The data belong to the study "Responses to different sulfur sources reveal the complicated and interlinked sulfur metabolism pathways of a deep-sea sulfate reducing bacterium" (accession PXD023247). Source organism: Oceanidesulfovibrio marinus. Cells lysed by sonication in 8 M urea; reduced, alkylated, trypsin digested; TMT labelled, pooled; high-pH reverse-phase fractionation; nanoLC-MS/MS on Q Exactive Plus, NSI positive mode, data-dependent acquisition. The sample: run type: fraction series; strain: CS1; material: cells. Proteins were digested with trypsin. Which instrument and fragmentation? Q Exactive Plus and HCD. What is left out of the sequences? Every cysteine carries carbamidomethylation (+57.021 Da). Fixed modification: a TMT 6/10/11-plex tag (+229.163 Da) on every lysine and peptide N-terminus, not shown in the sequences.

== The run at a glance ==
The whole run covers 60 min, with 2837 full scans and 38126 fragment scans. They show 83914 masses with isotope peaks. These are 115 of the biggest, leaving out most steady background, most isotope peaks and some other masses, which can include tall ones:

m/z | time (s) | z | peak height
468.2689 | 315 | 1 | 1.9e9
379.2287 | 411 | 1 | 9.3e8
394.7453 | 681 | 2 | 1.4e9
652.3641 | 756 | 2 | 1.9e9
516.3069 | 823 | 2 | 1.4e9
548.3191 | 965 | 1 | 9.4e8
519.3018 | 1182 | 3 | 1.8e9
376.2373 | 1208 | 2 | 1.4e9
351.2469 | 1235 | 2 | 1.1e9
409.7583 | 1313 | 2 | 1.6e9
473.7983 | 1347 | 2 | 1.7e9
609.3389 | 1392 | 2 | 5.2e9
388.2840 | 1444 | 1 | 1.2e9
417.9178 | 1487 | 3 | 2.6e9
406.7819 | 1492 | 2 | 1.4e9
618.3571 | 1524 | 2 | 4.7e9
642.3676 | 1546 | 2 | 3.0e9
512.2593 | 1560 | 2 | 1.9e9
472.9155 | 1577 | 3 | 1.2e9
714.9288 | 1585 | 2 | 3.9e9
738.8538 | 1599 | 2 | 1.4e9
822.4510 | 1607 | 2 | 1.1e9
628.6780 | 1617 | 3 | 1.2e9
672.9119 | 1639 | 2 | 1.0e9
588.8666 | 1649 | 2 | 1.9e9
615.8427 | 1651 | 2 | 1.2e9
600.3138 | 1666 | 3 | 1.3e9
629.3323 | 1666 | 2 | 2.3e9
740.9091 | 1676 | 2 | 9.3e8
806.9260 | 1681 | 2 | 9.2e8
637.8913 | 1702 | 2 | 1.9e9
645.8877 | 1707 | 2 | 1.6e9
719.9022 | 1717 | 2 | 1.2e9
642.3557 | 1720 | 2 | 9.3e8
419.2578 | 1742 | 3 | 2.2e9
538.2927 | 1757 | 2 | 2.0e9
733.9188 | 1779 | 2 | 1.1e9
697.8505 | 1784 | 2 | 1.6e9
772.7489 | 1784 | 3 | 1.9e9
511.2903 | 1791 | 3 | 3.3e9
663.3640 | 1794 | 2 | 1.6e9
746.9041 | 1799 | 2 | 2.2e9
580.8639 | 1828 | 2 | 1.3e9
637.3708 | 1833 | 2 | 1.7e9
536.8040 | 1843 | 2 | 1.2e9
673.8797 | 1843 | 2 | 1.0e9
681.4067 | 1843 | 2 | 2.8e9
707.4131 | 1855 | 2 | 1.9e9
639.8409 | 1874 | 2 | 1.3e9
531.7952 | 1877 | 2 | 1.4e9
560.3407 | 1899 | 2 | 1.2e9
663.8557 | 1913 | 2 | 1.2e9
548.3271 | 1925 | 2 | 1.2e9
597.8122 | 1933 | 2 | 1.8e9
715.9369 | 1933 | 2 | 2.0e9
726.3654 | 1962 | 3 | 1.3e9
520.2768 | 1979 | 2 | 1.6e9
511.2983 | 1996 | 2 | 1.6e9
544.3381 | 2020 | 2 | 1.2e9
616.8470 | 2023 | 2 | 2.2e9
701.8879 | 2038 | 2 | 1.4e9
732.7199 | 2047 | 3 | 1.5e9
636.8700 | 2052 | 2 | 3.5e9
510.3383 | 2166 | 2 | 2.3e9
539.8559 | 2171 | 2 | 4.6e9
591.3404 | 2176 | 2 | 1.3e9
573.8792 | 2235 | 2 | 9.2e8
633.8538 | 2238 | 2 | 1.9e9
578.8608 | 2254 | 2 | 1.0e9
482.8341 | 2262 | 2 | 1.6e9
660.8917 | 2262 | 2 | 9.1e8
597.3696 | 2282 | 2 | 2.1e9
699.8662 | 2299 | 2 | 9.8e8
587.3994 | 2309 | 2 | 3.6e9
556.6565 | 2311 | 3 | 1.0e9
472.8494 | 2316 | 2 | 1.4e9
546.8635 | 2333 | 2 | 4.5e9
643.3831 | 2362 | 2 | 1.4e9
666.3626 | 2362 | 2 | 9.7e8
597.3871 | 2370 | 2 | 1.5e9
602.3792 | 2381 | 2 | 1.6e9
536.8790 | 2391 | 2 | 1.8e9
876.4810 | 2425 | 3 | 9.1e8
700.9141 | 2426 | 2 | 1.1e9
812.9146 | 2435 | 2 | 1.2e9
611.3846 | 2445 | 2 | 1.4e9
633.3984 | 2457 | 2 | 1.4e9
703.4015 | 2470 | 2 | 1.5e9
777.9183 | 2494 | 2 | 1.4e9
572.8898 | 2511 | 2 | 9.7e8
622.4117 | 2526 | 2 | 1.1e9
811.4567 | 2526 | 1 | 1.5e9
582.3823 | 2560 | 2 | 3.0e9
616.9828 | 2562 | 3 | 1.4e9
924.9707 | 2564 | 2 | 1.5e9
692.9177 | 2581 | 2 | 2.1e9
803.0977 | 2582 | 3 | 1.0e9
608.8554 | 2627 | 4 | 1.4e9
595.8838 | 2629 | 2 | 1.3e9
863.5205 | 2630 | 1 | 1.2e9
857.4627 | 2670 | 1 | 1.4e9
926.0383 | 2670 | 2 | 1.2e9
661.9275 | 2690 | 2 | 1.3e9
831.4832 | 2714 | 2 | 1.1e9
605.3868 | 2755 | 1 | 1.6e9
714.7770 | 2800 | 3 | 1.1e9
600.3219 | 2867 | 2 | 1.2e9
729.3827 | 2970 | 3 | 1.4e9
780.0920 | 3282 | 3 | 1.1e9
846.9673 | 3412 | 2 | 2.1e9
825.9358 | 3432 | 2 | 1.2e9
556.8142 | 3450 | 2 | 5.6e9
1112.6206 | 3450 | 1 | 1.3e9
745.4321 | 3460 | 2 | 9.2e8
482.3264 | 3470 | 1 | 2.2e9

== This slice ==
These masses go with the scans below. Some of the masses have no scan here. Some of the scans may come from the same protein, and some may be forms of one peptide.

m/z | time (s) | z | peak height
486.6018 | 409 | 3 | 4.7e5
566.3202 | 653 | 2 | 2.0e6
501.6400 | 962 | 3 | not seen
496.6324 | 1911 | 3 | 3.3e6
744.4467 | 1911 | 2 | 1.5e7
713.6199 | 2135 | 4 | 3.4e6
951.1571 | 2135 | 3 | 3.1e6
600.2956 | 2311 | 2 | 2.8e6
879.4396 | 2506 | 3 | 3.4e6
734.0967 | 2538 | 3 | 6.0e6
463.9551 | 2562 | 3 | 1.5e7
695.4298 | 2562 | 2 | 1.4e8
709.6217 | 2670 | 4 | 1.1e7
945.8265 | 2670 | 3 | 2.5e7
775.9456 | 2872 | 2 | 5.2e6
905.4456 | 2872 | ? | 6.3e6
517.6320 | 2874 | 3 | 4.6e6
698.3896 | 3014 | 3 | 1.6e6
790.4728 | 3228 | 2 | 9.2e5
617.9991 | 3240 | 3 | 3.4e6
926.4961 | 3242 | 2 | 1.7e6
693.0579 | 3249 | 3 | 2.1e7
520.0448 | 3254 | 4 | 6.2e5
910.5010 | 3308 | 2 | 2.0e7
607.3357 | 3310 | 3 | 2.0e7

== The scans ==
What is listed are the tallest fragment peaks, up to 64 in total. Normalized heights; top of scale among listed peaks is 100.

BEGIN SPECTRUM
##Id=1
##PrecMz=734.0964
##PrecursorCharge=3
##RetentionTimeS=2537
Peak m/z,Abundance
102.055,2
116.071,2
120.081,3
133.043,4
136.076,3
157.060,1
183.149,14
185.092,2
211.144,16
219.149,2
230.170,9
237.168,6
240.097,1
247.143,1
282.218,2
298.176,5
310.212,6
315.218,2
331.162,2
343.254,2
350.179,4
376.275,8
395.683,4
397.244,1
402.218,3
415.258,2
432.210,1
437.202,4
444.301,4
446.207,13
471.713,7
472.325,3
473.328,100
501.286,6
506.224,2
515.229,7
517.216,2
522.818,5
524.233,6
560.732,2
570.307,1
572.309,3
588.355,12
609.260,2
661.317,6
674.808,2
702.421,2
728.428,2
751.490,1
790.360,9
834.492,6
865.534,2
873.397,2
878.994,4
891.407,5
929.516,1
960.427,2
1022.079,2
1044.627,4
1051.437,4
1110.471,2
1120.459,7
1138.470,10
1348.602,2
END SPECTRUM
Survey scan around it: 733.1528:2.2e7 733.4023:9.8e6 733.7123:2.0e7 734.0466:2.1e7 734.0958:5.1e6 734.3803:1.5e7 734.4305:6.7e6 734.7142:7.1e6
Potential peptides:
1) LTPPLNYTLEAEKPR, strong
Protein: TolC family protein (DQK91_16945, A0A6P1ZGU8)
Labelled peaks: tag ion = 230.170, b2 = 444.301, y13++ = 878.994, Y immonium = 136.076, E immonium = 102.055, b1 = 343.254, y3++ = 315.218, y5++ = 415.258, b6 = 865.534, y14++ = 929.516, b5 = 751.490

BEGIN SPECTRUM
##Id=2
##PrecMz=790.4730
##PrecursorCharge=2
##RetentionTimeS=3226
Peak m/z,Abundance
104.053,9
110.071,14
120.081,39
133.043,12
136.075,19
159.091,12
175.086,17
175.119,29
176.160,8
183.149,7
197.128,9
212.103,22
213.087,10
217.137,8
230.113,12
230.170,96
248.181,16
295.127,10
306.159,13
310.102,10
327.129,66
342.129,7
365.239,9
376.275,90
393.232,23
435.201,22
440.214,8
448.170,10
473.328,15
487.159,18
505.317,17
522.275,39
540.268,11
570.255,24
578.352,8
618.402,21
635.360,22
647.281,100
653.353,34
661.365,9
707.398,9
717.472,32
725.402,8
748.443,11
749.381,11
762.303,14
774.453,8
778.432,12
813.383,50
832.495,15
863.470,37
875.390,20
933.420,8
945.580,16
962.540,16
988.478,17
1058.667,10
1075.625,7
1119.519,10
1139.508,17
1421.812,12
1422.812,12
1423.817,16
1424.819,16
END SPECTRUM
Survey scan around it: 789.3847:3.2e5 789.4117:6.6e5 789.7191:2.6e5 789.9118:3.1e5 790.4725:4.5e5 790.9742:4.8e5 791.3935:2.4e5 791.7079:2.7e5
Potential peptides:
1) YEILDVLEK, very strong
Protein: Uncharacterized protein (DQK91_08250, A0A6P1ZKW6)
Labelled peaks: tag ion = 230.170, y1 = 376.275, b2 = 522.275, b5 = 863.470, y4 = 717.472, b1 = 393.232, b3 = 635.360, y3 = 618.402, Y immonium = 136.075, y2 = 505.317, y6 = 945.580, b6 = 962.540, y5 = 832.495, b4 = 748.443, y7 = 1058.667, a1 = 365.239, b7 = 1075.625

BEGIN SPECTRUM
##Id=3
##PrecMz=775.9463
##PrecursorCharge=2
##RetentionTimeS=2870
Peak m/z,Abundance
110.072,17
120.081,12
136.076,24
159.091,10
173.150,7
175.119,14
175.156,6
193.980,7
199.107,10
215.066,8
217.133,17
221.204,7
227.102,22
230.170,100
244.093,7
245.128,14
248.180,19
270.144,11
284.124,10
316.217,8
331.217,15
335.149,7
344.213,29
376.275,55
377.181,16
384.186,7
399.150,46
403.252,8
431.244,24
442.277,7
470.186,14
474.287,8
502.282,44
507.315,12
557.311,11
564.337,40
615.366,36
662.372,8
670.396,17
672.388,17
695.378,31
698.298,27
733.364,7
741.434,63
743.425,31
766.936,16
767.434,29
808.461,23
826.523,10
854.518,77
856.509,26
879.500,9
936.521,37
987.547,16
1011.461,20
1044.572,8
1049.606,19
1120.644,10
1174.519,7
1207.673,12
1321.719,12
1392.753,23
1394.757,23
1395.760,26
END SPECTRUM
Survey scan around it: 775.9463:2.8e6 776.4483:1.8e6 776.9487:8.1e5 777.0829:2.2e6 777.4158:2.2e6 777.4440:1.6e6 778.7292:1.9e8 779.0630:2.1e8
Potential peptides:
1) NSALGALMGMK, very strong
Protein: Uncharacterized protein (DQK91_08250, A0A6P1ZKW6)
Labelled peaks: tag ion = 230.170, y1 = 376.275, b3 = 502.282, y3 = 564.337, y7 = 936.521, b4 = 615.366, b6 = 743.425, y4 = 695.378, p-NH3++ = 767.434, b1 = 344.213, b7 = 856.509, b2 = 431.244, y5 = 808.461, y8 = 1049.606, b5 = 672.388, b8 = 987.547, p-H2O++ = 766.936, y10 = 1207.673, y2 = 507.315, y9 = 1120.644, y6 = 879.500, a3 = 474.287, b9 = 1044.572, a2 = 403.252, a1 = 316.217

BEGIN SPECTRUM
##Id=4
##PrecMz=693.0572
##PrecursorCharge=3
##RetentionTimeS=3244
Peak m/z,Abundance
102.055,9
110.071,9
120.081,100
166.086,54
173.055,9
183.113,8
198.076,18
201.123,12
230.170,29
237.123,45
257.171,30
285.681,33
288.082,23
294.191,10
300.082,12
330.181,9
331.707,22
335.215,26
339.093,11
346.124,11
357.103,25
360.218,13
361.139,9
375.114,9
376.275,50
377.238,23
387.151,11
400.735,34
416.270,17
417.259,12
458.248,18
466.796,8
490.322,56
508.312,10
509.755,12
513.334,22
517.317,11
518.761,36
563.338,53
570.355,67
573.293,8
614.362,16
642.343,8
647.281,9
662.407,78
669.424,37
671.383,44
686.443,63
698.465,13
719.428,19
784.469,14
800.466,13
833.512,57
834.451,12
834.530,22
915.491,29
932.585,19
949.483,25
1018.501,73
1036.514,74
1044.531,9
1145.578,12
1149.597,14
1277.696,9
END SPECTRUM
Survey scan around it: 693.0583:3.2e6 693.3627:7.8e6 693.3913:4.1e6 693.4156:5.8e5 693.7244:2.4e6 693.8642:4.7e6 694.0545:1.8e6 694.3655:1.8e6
Potential peptides:
1) FIPVFVTEN(deam)MVGHK, very strong
Protein: Small ribosomal subunit protein uS19 (rpsS, A0A6P1ZCM3)
Labelled peaks: F immonium = 120.081, y3 = 570.355, b4 = 686.443, b5 = 833.512, b2 = 490.322, y1 = 376.275, y4 = 669.424, y5++ = 400.735, y3++ = 285.681, y2++ = 257.171, tag ion = 230.170, y6 = 915.491, y4++ = 335.215, b1 = 377.238, y2 = 513.334, b6 = 932.585, y6++ = 458.248, y5 = 800.466, y8 = 1145.578, internal VT = 201.123, internal TEN(deam) = 346.124, E immonium = 102.055, y7 = 1044.531, b9 = 1277.696, H immonium = 110.071, internal VT-H2O = 183.113, y8++ = 573.293

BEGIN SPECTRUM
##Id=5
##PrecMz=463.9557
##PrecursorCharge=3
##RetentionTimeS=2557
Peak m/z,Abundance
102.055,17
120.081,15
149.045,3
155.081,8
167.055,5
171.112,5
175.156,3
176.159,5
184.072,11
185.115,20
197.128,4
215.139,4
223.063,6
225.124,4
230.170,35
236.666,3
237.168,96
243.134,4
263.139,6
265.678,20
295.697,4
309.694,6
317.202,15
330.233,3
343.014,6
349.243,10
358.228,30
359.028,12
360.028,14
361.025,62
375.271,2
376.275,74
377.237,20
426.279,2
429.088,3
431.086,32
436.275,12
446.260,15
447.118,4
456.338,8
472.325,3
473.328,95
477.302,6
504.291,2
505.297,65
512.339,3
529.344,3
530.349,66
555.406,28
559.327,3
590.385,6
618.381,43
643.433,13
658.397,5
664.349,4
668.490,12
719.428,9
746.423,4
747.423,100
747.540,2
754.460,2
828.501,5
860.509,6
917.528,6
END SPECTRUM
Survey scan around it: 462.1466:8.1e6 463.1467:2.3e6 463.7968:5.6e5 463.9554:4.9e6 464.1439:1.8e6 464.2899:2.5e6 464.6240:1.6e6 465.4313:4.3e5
Potential peptides:
1) QFLELGPK, very strong
Protein: Malonyl CoA-acyl carrier protein transacylase (E8L03_00730, A0ABX6NAB1)
Labelled peaks: b4 = 747.423, y2++ = 237.168, y2 = 473.328, y1 = 376.275, y3 = 530.349, b2 = 505.297, b3 = 618.381, tag ion = 230.170, b1 = 358.228, y3++ = 265.678, E immonium = 102.055, F immonium = 120.081, y4 = 643.433, a4 = 719.428, internal GP = 155.081, b5 = 860.509, b6 = 917.528, a2 = 477.302, a3 = 590.385, internal LG = 171.112, internal LE-CO = 215.139, internal LE-H2O = 225.124, internal LE = 243.134, a1 = 330.233, y3-H2O = 512.339, y5-H2O = 754.460

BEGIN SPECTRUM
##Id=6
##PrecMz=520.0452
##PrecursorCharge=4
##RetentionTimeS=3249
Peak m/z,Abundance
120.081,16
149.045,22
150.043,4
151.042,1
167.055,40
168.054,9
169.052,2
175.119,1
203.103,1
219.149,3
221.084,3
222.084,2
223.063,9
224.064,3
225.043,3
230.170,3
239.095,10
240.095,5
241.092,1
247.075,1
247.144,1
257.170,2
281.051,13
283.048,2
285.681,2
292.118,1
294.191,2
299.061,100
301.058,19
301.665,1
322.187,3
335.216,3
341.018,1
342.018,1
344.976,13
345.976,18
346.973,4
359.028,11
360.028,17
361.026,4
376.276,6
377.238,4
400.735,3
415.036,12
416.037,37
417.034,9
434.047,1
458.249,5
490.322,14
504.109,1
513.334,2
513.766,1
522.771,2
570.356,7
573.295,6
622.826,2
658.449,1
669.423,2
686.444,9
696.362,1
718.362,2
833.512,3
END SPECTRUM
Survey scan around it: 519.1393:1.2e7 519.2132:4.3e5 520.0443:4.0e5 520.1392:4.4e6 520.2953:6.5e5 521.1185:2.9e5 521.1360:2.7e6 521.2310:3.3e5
Same neutral mass as scan 4, in a different charge state and at about the same time. Shared peaks include that scan's y2++, y3, y3++, y4, y4++, y5++, y6++ and y8++.
Potential peptides:
1) FIPVFVTEN(deam)MVGHK, very strong
Protein: Small ribosomal subunit protein uS19 (rpsS, A0A6P1ZCM3)
Labelled peaks: F immonium = 120.081, b2 = 490.322, b4 = 686.444, y3 = 570.356, y8++ = 573.295, y1 = 376.276, y6++ = 458.249, b1 = 377.238, b5 = 833.512, y5++ = 400.735, tag ion = 230.170, y4++ = 335.216, y4 = 669.423, y3++ = 285.681, y7++ = 522.771, y9++ = 622.826, y2++ = 257.170, y2 = 513.334, y7-H2O++ = 513.766, a4 = 658.449, y10++ = 696.362

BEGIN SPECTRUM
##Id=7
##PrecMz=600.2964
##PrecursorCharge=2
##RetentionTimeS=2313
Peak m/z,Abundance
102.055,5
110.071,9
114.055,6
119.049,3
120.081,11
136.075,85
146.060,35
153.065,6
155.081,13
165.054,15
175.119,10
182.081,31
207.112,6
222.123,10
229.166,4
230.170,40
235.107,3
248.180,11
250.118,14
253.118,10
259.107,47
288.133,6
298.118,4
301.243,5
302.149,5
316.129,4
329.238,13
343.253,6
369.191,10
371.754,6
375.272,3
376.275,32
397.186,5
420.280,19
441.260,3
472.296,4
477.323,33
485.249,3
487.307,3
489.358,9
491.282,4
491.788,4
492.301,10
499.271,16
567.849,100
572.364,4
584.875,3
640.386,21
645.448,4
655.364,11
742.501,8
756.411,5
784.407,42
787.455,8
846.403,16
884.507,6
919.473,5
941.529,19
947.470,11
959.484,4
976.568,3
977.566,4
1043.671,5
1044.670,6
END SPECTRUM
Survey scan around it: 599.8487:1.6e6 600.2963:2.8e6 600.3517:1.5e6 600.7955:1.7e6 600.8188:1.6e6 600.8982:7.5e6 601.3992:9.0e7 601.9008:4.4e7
Potential peptides:
1) VYYEYAY, very strong
Protein: TolC family protein (DQK91_16945, A0A6P1ZGU8)
Labelled peaks: Y immonium = 136.075, b4 = 784.407, tag ion = 230.170, y1 = 182.081, b1 = 329.238, b3 = 655.364, b5 = 947.470, b2 = 492.301, y2 = 253.118, E immonium = 102.055, a4 = 756.411, a1 = 301.243, a5 = 919.473, y2-H2O = 235.107

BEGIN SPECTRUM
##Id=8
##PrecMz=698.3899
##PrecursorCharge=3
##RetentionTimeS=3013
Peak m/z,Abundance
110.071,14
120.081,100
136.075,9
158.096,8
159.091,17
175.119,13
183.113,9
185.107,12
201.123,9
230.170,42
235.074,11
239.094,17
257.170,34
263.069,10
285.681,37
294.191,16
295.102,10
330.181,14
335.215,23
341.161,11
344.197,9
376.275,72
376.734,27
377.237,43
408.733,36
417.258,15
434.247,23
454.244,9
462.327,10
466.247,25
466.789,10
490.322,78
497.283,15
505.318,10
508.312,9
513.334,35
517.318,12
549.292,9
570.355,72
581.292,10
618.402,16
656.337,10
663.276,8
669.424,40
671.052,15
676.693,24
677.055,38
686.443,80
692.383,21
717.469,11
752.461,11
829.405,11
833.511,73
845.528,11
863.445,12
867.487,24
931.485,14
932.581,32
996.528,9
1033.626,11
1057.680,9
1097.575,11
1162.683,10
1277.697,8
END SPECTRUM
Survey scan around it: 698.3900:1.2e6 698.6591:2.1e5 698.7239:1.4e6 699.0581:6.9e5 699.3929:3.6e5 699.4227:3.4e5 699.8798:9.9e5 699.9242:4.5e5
Relative to scan 6, the neutral mass is about 16.00 Da heavier. The peaks in common include that scan's b5, y1, y2, y2++, y3, y3++, y4 and y4++. Shifted by that mass, divided by the ion's charge: that scan's y5++ to 408.733, y6++ to 466.247, y8++ to 581.292.
Potential peptides:
1) FIPVFVTEN(deam)M(ox)VGHK, very strong
Protein: Small ribosomal subunit protein uS19 (rpsS, A0A6P1ZCM3)
Labelled peaks: F immonium = 120.081, b4 = 686.443, b2 = 490.322, b5 = 833.511, y3 = 570.355, y1 = 376.275, b1 = 377.237, tag ion = 230.170, y4 = 669.424, p-CH4SO+++ = 677.055, y3++ = 285.681, y5++ = 408.733, y2 = 513.334, y2++ = 257.170, b6 = 932.581, y5-CH4SO++ = 376.734, y6++ = 466.247, y6-CH4SO = 867.487, y6-CH4SO++ = 434.247, y4++ = 335.215, p-H2O+++ = 692.383, y6 = 931.485, H immonium = 110.071, b7 = 1033.626, y5-CH4SO = 752.461, internal N(deam)M(ox)-CO = 235.074, y8-CH4SO = 1097.575, y8++ = 581.292, internal N(deam)M(ox) = 263.069, a2 = 462.327, y8-CH4SO++ = 549.292, y7-CH4SO = 996.528, internal VT-H2O = 183.113, internal VT = 201.123, internal PVF = 344.197, b9 = 1277.697

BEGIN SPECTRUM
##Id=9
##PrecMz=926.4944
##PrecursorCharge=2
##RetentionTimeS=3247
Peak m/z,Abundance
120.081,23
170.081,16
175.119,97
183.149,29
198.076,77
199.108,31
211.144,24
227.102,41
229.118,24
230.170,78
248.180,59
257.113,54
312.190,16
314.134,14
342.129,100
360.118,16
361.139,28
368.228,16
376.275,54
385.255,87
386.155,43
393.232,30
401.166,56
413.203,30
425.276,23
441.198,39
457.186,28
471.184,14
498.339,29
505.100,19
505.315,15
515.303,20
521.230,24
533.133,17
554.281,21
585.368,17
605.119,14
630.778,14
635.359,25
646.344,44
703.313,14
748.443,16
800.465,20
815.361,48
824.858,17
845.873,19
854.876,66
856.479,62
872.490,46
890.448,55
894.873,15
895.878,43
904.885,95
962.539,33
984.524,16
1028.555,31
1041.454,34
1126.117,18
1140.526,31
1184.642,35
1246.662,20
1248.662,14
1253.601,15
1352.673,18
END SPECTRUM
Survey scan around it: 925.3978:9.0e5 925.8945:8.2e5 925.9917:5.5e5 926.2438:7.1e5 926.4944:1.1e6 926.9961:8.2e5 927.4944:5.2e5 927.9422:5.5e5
Potential peptides:
1) YIEIVDGLW(diox)QAGAR, very weak
Protein: Malonyl CoA-acyl carrier protein transacylase (E8L03_00730, A0ABX6NAB1), if the peptide is right
Labelled peaks: y1 = 175.119, tag ion = 230.170, y8 = 890.448, b6 = 962.539, b1 = 393.232, b3 = 635.359, b4 = 748.443, y6-NH3 = 703.313

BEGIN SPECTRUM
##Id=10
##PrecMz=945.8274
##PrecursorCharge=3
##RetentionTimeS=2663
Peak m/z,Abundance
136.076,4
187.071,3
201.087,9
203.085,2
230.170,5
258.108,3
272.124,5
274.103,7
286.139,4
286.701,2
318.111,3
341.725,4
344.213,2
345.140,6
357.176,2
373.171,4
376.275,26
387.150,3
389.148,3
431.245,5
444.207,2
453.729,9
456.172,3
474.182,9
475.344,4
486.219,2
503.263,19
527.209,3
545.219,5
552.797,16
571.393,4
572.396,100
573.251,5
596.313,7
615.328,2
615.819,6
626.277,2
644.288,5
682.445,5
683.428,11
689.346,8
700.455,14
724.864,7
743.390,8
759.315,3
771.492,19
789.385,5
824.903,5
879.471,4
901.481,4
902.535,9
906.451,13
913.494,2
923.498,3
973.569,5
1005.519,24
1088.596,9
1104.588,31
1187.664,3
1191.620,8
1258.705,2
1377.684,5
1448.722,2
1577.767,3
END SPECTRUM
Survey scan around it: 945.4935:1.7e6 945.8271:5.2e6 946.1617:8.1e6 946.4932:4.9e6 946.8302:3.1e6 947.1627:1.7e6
Potential peptides:
1) NSPSQYVVSGEAEAVDAMAQPVK, very strong
Protein: Malonyl CoA-acyl carrier protein transacylase (E8L03_00730, A0ABX6NAB1)
Labelled peaks: y3 = 572.396, b8 = 1104.588, y1 = 376.275, b7 = 1005.519, y5 = 771.492, y4 = 700.455, b6 = 906.451, y4-NH3 = 683.428, y8 = 1088.596, y6 = 902.535, internal EA = 201.087, b5 = 743.390, b9 = 1191.620, internal SGE = 274.103, internal SGEA = 345.140, y7 = 973.569, b11 = 1377.684, tag ion = 230.170, internal SPS = 272.124, b2 = 431.245, y4-H2O = 682.445, y2 = 475.344, internal VSGE = 373.171, Y immonium = 136.076, internal AVD = 286.139, y9 = 1187.664, internal GEA = 258.108, internal DAM = 318.111, internal GEAE = 387.150, internal DAMA = 389.148, internal GE = 187.071, b13 = 1577.767, b12 = 1448.722, b1 = 344.213, internal AM = 203.085, y10 = 1258.705, internal AVDA = 357.176, y3++ = 286.701, b4 = 615.328

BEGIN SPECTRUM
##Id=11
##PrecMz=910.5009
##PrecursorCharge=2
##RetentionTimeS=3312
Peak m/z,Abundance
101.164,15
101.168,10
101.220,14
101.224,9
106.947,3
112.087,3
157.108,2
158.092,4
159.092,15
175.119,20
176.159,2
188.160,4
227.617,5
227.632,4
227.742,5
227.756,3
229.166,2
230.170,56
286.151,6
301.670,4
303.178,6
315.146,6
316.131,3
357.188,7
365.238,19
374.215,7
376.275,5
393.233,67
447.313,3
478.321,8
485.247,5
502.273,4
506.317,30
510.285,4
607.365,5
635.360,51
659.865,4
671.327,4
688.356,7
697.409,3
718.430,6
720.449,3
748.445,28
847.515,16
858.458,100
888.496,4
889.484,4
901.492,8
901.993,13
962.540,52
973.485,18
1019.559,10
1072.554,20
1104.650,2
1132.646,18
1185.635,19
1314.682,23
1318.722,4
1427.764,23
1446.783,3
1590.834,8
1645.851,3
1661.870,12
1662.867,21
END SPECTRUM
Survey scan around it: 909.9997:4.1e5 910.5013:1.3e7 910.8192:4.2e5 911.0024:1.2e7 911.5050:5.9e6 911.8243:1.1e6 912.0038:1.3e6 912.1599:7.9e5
Potential peptides:
1) YIEIVDGLWQAGAR, very strong
Protein: Malonyl CoA-acyl carrier protein transacylase (E8L03_00730, A0ABX6NAB1)
Labelled peaks: y8 = 858.458, b1 = 393.233, tag ion = 230.170, b6 = 962.540, b3 = 635.360, b2 = 506.317, b4 = 748.445, y13 = 1427.764, y12 = 1314.682, y10 = 1072.554, y1 = 175.119, y11 = 1185.635, a1 = 365.238, b8 = 1132.646, y9 = 973.485, b5 = 847.515, W immonium = 159.092, p-NH3++ = 901.993, b7 = 1019.559, a2 = 478.321, p-H2O++ = 901.492, y4-NH3 = 357.188, y6 = 688.356, y4 = 374.215, y3 = 303.178, y3-NH3 = 286.151, internal WQ = 315.146, y5-NH3 = 485.247, a3 = 607.365, y5 = 502.273, b9 = 1318.722, y1-NH3 = 158.092, y6-NH3 = 671.327, b10 = 1446.783, a4 = 720.449, R-NH3 immonium = 112.087, y1-H2O = 157.108, a8 = 1104.650

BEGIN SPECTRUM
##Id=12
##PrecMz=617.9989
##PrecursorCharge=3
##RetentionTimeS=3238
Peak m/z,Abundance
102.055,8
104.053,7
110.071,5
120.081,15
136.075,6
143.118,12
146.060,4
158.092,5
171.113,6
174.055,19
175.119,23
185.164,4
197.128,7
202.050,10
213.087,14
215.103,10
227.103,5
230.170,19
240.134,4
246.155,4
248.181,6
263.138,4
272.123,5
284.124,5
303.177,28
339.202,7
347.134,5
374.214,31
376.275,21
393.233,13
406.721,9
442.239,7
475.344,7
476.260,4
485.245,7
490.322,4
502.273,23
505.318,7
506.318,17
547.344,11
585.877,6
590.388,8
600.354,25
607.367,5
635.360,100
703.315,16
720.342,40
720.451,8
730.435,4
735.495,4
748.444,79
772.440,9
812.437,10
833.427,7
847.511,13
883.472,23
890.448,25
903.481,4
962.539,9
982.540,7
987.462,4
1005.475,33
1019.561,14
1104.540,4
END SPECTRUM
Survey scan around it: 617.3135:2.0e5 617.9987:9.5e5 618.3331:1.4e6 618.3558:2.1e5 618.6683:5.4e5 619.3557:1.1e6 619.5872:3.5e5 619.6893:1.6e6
Relative to scan 11, this peptide measures about 31.99 Da heavier. Shared peaks include scan 11's b4, b5, b6, b7, y1, y3, y4 and y5. Shifted by that mass: scan 11's y6 to 720.342, y8 to 890.448, y9 to 1005.475, y10 to 1104.540.
Potential peptides:
1) YIEIVDGLW(diox)QAGAR, strong
Protein: Malonyl CoA-acyl carrier protein transacylase (E8L03_00730, A0ABX6NAB1)
Labelled peaks: b3 = 635.360, b4 = 748.444, y6 = 720.342, y9 = 1005.475, y4 = 374.214, y3 = 303.177, y8 = 890.448, y5 = 502.273, y1 = 175.119, tag ion = 230.170, b2 = 506.318, y6-NH3 = 703.315, b7 = 1019.561, b1 = 393.233, b5 = 847.511, internal GL-CO = 143.118, internal VD = 215.103, b6 = 962.539, a4 = 720.451, E immonium = 102.055, y5-NH3 = 485.245, y7 = 833.427, Y immonium = 136.075, internal GL = 171.113, a3 = 607.367, internal W(diox)Q = 347.134, y1-NH3 = 158.092, internal VDG = 272.123, y9-H2O = 987.462, y2 = 246.155, y10 = 1104.540, b4-H2O = 730.435

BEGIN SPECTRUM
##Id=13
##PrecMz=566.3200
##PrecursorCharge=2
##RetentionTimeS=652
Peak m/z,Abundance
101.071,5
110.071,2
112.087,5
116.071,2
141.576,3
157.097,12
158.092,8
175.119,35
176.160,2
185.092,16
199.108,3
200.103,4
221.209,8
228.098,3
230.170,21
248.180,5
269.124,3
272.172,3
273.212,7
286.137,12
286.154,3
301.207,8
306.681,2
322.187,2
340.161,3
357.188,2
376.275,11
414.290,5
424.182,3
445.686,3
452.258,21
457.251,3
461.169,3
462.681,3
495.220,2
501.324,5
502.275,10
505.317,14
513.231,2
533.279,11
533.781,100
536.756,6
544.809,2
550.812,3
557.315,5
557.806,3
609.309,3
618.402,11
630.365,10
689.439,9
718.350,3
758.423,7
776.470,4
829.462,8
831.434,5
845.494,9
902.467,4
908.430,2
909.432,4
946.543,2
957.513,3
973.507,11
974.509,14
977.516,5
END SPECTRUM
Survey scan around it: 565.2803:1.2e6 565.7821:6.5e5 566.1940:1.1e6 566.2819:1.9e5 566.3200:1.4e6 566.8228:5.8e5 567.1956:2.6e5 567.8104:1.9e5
Potential peptides:
1) ALSEQAQR, very strong
Protein: TolC family protein (DQK91_16945, A0A6P1ZGU8)
Labelled peaks: y1 = 175.119, tag ion = 230.170, y4 = 502.275, b4 = 630.365, b1 = 301.207, b6 = 829.462, y1-NH3 = 158.092, b5 = 758.423, a1 = 273.212, y7 = 831.434, R-NH3 immonium = 112.087, p-H2O++ = 557.315, b2 = 414.290, Q immonium = 101.071, b3 = 501.324, y2-NH3 = 286.154, b7 = 957.513, y6 = 718.350, p-NH3++ = 557.806, y3-NH3 = 357.188

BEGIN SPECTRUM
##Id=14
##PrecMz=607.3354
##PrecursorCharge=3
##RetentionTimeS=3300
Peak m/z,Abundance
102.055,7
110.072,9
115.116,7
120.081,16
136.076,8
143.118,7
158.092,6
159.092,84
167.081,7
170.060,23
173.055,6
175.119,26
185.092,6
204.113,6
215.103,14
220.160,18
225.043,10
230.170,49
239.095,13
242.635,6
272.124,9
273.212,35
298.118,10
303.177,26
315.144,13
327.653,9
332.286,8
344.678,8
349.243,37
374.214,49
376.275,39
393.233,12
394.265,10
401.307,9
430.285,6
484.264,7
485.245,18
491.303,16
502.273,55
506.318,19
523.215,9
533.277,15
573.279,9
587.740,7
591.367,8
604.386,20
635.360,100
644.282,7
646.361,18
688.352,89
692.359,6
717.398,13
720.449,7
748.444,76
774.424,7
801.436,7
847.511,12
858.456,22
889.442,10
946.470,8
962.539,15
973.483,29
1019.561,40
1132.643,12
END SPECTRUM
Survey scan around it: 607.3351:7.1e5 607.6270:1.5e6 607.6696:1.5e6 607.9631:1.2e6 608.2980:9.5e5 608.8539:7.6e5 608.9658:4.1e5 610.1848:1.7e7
Same neutral mass as scan 11, at another charge and at about the same time. The peaks in common include that scan's b8, y1, y3, y4, y5, y6, y8 and y9.
Potential peptides:
1) YIEIVDGLWQAGAR, very strong
Protein: Malonyl CoA-acyl carrier protein transacylase (E8L03_00730, A0ABX6NAB1)
Labelled peaks: b3 = 635.360, y6 = 688.352, W immonium = 159.092, b4 = 748.444, y5 = 502.273, y4 = 374.214, tag ion = 230.170, b7 = 1019.561, y9 = 973.483, y3 = 303.177, y1 = 175.119, y8 = 858.456, b2 = 506.318, y5-NH3 = 485.245, b6 = 962.539, internal VD = 215.103, internal WQ = 315.144, b5 = 847.511, b1 = 393.233, b8 = 1132.643, internal VDG = 272.124, Y immonium = 136.076, y6++ = 344.678, y7 = 801.436, a4 = 720.449, E immonium = 102.055, y1-NH3 = 158.092, internal DG = 173.055

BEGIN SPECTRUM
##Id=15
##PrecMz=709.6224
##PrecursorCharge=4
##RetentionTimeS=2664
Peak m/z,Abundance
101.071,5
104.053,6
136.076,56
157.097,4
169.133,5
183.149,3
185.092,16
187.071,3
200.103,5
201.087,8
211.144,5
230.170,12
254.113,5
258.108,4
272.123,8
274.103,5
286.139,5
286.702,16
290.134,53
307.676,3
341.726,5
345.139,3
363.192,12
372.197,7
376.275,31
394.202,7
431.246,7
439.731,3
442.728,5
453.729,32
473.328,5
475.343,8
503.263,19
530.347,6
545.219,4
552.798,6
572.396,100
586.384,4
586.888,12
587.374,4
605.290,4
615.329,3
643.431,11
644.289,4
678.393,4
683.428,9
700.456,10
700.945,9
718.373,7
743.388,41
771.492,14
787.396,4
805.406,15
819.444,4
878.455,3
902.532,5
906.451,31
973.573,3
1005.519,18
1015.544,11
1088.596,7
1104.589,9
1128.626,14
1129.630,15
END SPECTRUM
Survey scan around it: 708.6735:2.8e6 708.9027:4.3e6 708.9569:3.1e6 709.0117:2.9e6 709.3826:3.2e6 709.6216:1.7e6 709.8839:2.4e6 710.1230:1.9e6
The same neutral mass as scan 10, in a different charge state and at about the same time. Shared peaks include scan 10's y2, y3, y3++, y4, y5, y6, y7 and y8.
Potential peptides:
1) NSPSQYVVSGEAEAVDAMAQPVK, very strong
Protein: Malonyl CoA-acyl carrier protein transacylase (E8L03_00730, A0ABX6NAB1)
Labelled peaks: y3 = 572.396, Y immonium = 136.076, b5 = 743.388, y1 = 376.275, b6 = 906.451, b7 = 1005.519, internal SP = 185.092, y3++ = 286.702, y5 = 771.492, tag ion = 230.170, y4 = 700.456, y4-NH3 = 683.428, b8 = 1104.589, internal EA = 201.087, internal SPS = 272.123, y2 = 475.343, y8 = 1088.596, b2 = 431.246, M immonium = 104.053, y6 = 902.532, internal SGE = 274.103, Q immonium = 101.071, internal SPS-H2O = 254.113, internal AVD = 286.139, internal AQ = 200.103, internal SP-CO = 157.097, internal GEA = 258.108, b4 = 615.329, internal SGEA = 345.139, y7 = 973.573, internal GE = 187.071, a6 = 878.455

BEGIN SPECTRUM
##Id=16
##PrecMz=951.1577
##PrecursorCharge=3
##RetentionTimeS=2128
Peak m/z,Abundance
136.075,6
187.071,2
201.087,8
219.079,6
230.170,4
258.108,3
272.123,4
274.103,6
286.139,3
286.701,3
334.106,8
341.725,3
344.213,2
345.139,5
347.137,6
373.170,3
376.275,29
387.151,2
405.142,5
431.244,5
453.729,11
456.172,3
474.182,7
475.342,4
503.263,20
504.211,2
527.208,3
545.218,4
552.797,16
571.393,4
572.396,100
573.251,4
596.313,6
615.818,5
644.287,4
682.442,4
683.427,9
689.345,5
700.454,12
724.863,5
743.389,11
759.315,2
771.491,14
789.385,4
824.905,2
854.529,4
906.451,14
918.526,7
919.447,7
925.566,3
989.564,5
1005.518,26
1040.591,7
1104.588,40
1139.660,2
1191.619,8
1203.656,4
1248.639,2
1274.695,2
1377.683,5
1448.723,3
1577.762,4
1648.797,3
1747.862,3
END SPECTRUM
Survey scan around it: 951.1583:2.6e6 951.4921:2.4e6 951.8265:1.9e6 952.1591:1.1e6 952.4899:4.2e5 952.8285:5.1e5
Compared with scan 15, the neutral mass is about 15.99 Da heavier. Shared peaks include that scan's b7, b8, y1, y2, y3, y3++, y4 and y5. Shifted by that mass: that scan's y6 to 918.526, y7 to 989.564.
Potential peptides:
1) NSPSQYVVSGEAEAVDAM(ox)AQPVK, very strong
Protein: Malonyl CoA-acyl carrier protein transacylase (E8L03_00730, A0ABX6NAB1)
Labelled peaks: y3 = 572.396, b8 = 1104.588, y1 = 376.275, b7 = 1005.518, y8++ = 552.797, y5 = 771.491, b6 = 906.451, y4 = 700.454, b5 = 743.389, y4-NH3 = 683.427, b9 = 1191.619, internal DAM(ox) = 334.106, internal EA = 201.087, y8-CH4SO = 1040.591, y6 = 918.526, Y immonium = 136.075, internal SGE = 274.103, internal AM(ox) = 219.079, internal M(ox)AQ = 347.137, b11 = 1377.683, y7 = 989.564, b2 = 431.244, internal DAM(ox)A = 405.142, internal SGEA = 345.139, tag ion = 230.170, y6-CH4SO = 854.529, internal SPS = 272.123, y9 = 1203.656, b13 = 1577.762, y2 = 475.342, y4-H2O = 682.442, b14 = 1648.797, y7-CH4SO = 925.566, b15 = 1747.862, internal GEA = 258.108, internal VSGE = 373.170, b12 = 1448.723, y3++ = 286.701, internal AVD = 286.139, y9-CH4SO = 1139.660, y10 = 1274.695, internal GE = 187.071, internal GEAE = 387.151, b10 = 1248.639, b1 = 344.213

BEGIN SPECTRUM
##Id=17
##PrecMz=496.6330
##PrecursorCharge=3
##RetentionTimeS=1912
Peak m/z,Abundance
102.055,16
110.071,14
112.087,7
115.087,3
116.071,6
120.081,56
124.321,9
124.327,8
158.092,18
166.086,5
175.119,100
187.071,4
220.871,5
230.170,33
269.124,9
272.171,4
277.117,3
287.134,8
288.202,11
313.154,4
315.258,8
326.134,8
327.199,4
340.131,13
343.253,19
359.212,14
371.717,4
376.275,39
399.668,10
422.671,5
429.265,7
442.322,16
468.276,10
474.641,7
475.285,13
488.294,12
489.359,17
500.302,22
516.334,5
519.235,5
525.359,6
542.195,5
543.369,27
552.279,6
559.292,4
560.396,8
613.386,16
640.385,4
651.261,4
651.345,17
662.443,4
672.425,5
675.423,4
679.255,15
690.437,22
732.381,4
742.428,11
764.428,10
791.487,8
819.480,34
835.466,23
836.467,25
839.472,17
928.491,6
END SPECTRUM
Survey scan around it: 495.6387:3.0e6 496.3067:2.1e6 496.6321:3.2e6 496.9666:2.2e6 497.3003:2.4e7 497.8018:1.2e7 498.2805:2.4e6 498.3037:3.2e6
Potential peptides:
1) QAALEADALK, very strong
Protein: TolC family protein (DQK91_16945, A0A6P1ZGU8)
Labelled peaks: y1 = 376.275, tag ion = 230.170, y3-NH3 = 543.369, b3 = 500.302, y2 = 489.359, b4 = 613.386, E immonium = 102.055, b5 = 742.428, y3 = 560.396, b2 = 429.265, b7 = 928.491, y4 = 675.423

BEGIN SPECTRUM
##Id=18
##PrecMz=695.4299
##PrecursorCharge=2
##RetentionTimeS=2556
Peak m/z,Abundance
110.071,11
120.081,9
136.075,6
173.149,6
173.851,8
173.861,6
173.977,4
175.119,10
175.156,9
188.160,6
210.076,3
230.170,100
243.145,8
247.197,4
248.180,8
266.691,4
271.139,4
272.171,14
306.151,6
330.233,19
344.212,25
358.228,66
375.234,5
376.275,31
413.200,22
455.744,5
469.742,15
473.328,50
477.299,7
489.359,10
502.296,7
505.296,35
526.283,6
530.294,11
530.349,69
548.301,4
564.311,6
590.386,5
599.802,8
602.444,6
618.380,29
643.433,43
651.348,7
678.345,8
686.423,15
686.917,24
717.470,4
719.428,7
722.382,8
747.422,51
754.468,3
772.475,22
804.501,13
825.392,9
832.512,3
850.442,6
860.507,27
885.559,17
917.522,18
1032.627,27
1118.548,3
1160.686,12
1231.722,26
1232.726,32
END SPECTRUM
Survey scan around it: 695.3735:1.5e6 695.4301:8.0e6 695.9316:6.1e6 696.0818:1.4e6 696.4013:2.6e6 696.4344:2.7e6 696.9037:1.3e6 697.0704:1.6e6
The same neutral mass as scan 5, at another charge and at about the same time. The peaks in common include that scan's b3, b4, b5, b6, y1, y2, y3 and y4.
Potential peptides:
1) QFLELGPK, very strong
Protein: Malonyl CoA-acyl carrier protein transacylase (E8L03_00730, A0ABX6NAB1)
Labelled peaks: tag ion = 230.170, y3 = 530.349, b1 = 358.228, b4 = 747.422, y2 = 473.328, y4 = 643.433, b2 = 505.296, y1 = 376.275, b3 = 618.380, b5 = 860.507, y7 = 1032.627, p-NH3++ = 686.917, y5 = 772.475, a1 = 330.233, b6 = 917.522, y6 = 885.559, p-H2O++ = 686.423, F immonium = 120.081, a2 = 477.299, a4 = 719.428, a3 = 590.386, a5 = 832.512, y5-H2O = 754.468
Looks chimeric with: EHDVDILM(ox)VGGGMGNCGAAFETVR, charge 4, m/z 695.83; its peaks: y1 = 175.119, y3 = 375.234, y5 = 651.348, y6 = 722.382, b5 = 825.392, y8 = 850.442

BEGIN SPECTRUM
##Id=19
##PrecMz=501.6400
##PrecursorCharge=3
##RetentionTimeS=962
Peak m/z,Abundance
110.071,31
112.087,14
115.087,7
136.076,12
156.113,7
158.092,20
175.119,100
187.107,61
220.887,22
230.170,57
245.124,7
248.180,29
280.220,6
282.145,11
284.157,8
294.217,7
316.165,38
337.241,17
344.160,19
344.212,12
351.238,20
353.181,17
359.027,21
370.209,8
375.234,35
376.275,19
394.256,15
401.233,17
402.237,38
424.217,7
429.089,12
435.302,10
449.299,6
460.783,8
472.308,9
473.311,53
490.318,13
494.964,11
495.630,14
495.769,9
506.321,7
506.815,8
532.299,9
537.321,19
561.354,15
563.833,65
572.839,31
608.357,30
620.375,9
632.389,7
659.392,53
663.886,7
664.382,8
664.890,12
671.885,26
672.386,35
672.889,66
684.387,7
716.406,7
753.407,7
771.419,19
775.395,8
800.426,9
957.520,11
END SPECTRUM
Potential peptides:
1) KAESAAGAALR, very strong
Protein: Malonyl CoA-acyl carrier protein transacylase (E8L03_00730, A0ABX6NAB1)
Labelled peaks: y1 = 175.119, b8-H2O++ = 563.833, tag ion = 230.170, b8++ = 572.839, b9++ = 608.357, y1-NH3 = 158.092, b7++ = 537.321, b3++ = 394.256, R-NH3 immonium = 112.087, p-H2O+++ = 495.630, y8 = 716.406, b1++ = 294.217

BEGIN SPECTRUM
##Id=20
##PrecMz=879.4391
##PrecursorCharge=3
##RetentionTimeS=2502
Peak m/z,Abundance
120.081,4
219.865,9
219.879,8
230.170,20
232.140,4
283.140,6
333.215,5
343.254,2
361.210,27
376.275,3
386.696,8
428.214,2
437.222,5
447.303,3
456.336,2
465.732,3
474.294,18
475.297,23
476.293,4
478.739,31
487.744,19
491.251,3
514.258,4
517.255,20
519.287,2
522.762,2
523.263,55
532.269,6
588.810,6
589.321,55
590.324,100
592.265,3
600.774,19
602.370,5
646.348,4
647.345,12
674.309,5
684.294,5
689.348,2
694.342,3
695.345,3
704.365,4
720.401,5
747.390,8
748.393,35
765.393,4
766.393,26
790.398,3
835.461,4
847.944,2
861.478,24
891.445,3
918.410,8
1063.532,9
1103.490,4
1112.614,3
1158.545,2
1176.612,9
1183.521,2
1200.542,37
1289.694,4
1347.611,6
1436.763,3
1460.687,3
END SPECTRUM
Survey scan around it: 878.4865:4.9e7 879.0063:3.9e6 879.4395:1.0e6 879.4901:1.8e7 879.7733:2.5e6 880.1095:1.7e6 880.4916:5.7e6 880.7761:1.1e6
Potential peptides:
1) M(ox)NPTTTTALLFPGQGSQEPGMGR, very strong
Protein: Malonyl CoA-acyl carrier protein transacylase (E8L03_00730, A0ABX6NAB1)
Labelled peaks: y12 = 1200.542, tag ion = 230.170, y5 = 517.255, y12++ = 600.774, b8 = 1063.532, b9 = 1176.612, y9 = 918.410, y13 = 1347.611, internal PGQ = 283.140, y13++ = 674.309, b10 = 1289.694, F immonium = 120.081, y2 = 232.140, y11 = 1103.490, b11 = 1436.763, y14 = 1460.687, y12-NH3++ = 592.265, b5 = 790.398, b6 = 891.445, b2 = 491.251, b9-CH4SO = 1112.614, b4 = 689.348, y12-NH3 = 1183.521

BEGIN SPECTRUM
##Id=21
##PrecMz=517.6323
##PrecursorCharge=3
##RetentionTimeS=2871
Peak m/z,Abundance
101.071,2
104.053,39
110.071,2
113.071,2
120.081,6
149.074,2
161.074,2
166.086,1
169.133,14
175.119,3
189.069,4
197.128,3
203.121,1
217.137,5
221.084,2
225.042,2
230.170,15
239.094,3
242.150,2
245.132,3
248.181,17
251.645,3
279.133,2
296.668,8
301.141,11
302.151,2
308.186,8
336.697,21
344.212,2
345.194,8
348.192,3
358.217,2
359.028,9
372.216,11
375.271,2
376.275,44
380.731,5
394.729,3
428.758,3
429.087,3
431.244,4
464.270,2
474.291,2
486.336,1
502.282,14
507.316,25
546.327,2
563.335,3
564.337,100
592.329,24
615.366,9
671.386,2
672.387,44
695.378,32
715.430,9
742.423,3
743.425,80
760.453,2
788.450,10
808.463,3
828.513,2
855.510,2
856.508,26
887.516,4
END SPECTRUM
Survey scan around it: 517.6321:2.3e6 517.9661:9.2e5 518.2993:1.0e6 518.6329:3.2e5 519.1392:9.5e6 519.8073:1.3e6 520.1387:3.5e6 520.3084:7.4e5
The same neutral mass as scan 3, in a different charge state and at about the same time. The peaks in common include scan 3's b5, b6, b7, y1, y2, y3, y4 and y5.
Potential peptides:
1) NSALGALMGMK, very strong
Protein: Uncharacterized protein (DQK91_08250, A0A6P1ZKW6)
Labelled peaks: y3 = 564.337, b6 = 743.425, b5 = 672.387, y1 = 376.275, M immonium = 104.053, y4 = 695.378, b7 = 856.508, y2 = 507.316, tag ion = 230.170, b3 = 502.282, a6 = 715.430, b4 = 615.366, internal LM-CO = 217.137, internal MG = 189.069, b2 = 431.244, y5 = 808.463, y4++ = 348.192, internal LM = 245.132, a3 = 474.291, internal ALG = 242.150, a7 = 828.513, b1 = 344.212, internal MG-CO = 161.074, internal LMG = 302.151, y3-H2O = 546.327

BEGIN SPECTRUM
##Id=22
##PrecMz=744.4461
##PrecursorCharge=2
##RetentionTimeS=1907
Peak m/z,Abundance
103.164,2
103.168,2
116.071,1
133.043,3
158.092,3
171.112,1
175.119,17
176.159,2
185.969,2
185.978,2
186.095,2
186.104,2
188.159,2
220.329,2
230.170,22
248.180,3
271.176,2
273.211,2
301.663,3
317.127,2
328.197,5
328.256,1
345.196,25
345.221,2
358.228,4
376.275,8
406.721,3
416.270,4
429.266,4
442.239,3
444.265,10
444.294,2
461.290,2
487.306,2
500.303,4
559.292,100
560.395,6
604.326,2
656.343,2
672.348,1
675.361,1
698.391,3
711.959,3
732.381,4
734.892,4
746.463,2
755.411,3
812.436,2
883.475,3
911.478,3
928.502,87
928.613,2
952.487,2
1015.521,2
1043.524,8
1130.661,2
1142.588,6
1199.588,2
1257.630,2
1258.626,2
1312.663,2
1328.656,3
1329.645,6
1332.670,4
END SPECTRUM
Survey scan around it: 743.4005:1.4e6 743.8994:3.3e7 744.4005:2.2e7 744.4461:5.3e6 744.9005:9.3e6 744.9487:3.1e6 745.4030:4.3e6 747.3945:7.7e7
Same neutral mass as scan 17, in a different charge state and at about the same time. Shared peaks include that scan's b2, b3, b7, y1 and y3.
Potential peptides:
1) QAALEADALK, strong
Protein: TolC family protein (DQK91_16945, A0A6P1ZGU8)
Labelled peaks: b7 = 928.502, tag ion = 230.170, y1 = 376.275, y3 = 560.395, b2 = 429.266, b1 = 358.228, b3 = 500.303, y9 = 1130.661, y5 = 746.463

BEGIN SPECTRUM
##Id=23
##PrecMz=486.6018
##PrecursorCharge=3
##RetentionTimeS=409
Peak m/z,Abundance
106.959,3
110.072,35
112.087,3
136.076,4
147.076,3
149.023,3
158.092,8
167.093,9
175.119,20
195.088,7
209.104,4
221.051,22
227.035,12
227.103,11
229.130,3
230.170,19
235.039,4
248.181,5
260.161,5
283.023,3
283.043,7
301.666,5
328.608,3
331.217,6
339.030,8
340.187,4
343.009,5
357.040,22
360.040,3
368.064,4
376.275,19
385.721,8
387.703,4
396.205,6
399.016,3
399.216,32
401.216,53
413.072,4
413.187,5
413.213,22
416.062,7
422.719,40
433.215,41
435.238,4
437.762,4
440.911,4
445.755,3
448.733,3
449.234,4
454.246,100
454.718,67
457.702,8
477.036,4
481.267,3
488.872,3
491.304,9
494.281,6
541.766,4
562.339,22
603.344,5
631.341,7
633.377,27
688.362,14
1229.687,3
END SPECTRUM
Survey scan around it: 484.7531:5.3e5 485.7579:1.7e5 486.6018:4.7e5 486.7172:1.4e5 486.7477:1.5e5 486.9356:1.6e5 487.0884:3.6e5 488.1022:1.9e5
Potential peptides:
1) TYHGHAADK, very strong
Protein: Small ribosomal subunit protein uS19 (rpsS, A0A6P1ZCM3)
Labelled peaks: H immonium = 110.072, y4 = 633.377, y3 = 562.339, b5++ = 413.213, tag ion = 230.170, y1 = 376.275, b4 = 688.362, y2 = 491.304, y5++ = 385.721, b3 = 631.341, b1 = 331.217, b2 = 494.281, a3 = 603.344, b8++ = 541.766, Y immonium = 136.076, b6++ = 448.733

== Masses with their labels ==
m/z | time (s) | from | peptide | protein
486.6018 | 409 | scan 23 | TYHGHAADK | rpsS
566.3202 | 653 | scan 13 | ALSEQAQR | TolC family protein (A0A6P1ZGU8)
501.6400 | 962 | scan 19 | KAESAAGAALR | Malonyl CoA-acyl carrier protein transacylase (A0ABX6NAB1)
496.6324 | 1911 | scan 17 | QAALEADALK | TolC family protein (A0A6P1ZGU8)
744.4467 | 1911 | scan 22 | QAALEADALK | TolC family protein (A0A6P1ZGU8)
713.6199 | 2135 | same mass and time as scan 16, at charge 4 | NSPSQYVVSGEAEAVDAM(ox)AQPVK | Malonyl CoA-acyl carrier protein transacylase (A0ABX6NAB1)
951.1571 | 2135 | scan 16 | NSPSQYVVSGEAEAVDAM(ox)AQPVK | Malonyl CoA-acyl carrier protein transacylase (A0ABX6NAB1)
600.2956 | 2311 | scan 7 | VYYEYAY | TolC family protein (A0A6P1ZGU8)
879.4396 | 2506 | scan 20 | M(ox)NPTTTTALLFPGQGSQEPGMGR | Malonyl CoA-acyl carrier protein transacylase (A0ABX6NAB1)
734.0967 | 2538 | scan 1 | LTPPLNYTLEAEKPR | TolC family protein (A0A6P1ZGU8)
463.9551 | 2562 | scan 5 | QFLELGPK | Malonyl CoA-acyl carrier protein transacylase (A0ABX6NAB1)
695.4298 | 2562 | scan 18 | QFLELGPK | Malonyl CoA-acyl carrier protein transacylase (A0ABX6NAB1)
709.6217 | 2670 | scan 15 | NSPSQYVVSGEAEAVDAMAQPVK | Malonyl CoA-acyl carrier protein transacylase (A0ABX6NAB1)
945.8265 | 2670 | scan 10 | NSPSQYVVSGEAEAVDAMAQPVK | Malonyl CoA-acyl carrier protein transacylase (A0ABX6NAB1)
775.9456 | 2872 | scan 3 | NSALGALMGMK | Uncharacterized protein (A0A6P1ZKW6)
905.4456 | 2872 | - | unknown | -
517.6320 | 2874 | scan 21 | NSALGALMGMK | Uncharacterized protein (A0A6P1ZKW6)
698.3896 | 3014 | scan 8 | FIPVFVTEN(deam)M(ox)VGHK | rpsS
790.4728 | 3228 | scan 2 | YEILDVLEK | Uncharacterized protein (A0A6P1ZKW6)
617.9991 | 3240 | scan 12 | YIEIVDGLW(diox)QAGAR | Malonyl CoA-acyl carrier protein transacylase (A0ABX6NAB1)
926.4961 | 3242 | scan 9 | YIEIVDGLW(diox)QAGAR (only a guess) | Malonyl CoA-acyl carrier protein transacylase (A0ABX6NAB1), if the peptide is right
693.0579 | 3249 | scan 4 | FIPVFVTEN(deam)MVGHK | rpsS
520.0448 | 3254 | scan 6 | FIPVFVTEN(deam)MVGHK | rpsS
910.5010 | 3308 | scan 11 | YIEIVDGLWQAGAR | Malonyl CoA-acyl carrier protein transacylase (A0ABX6NAB1)
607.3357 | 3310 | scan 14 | YIEIVDGLWQAGAR | Malonyl CoA-acyl carrier protein transacylase (A0ABX6NAB1)

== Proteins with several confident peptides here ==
- Scans 1, 7, 13, 17 and 22: 4 peptides of TolC family protein (DQK91_16945, A0A6P1ZGU8). These scans cover residues 248-257, 274-280, 558-565 and 590-604 of its 617 residues.
- Scans 2, 3 and 21: 2 peptides of Uncharacterized protein (DQK91_08250, A0A6P1ZKW6). These scans cover residues 32-40 and 59-69 of its 87 residues.
- Scans 4, 6, 8 and 23: 2 peptides of Small ribosomal subunit protein uS19 (rpsS, A0A6P1ZCM3). These scans cover residues 57-70 and 79-87 of its 93 residues.
- Scans 5, 10, 11, 12, 14, 15, 16, 18, 19 and 20: 5 peptides of Malonyl CoA-acyl carrier protein transacylase (E8L03_00730, A0ABX6NAB1). These scans cover residues 1-23, 38-48, 169-191 and 263-284 of its 318 residues. Scan 9 may belong here too.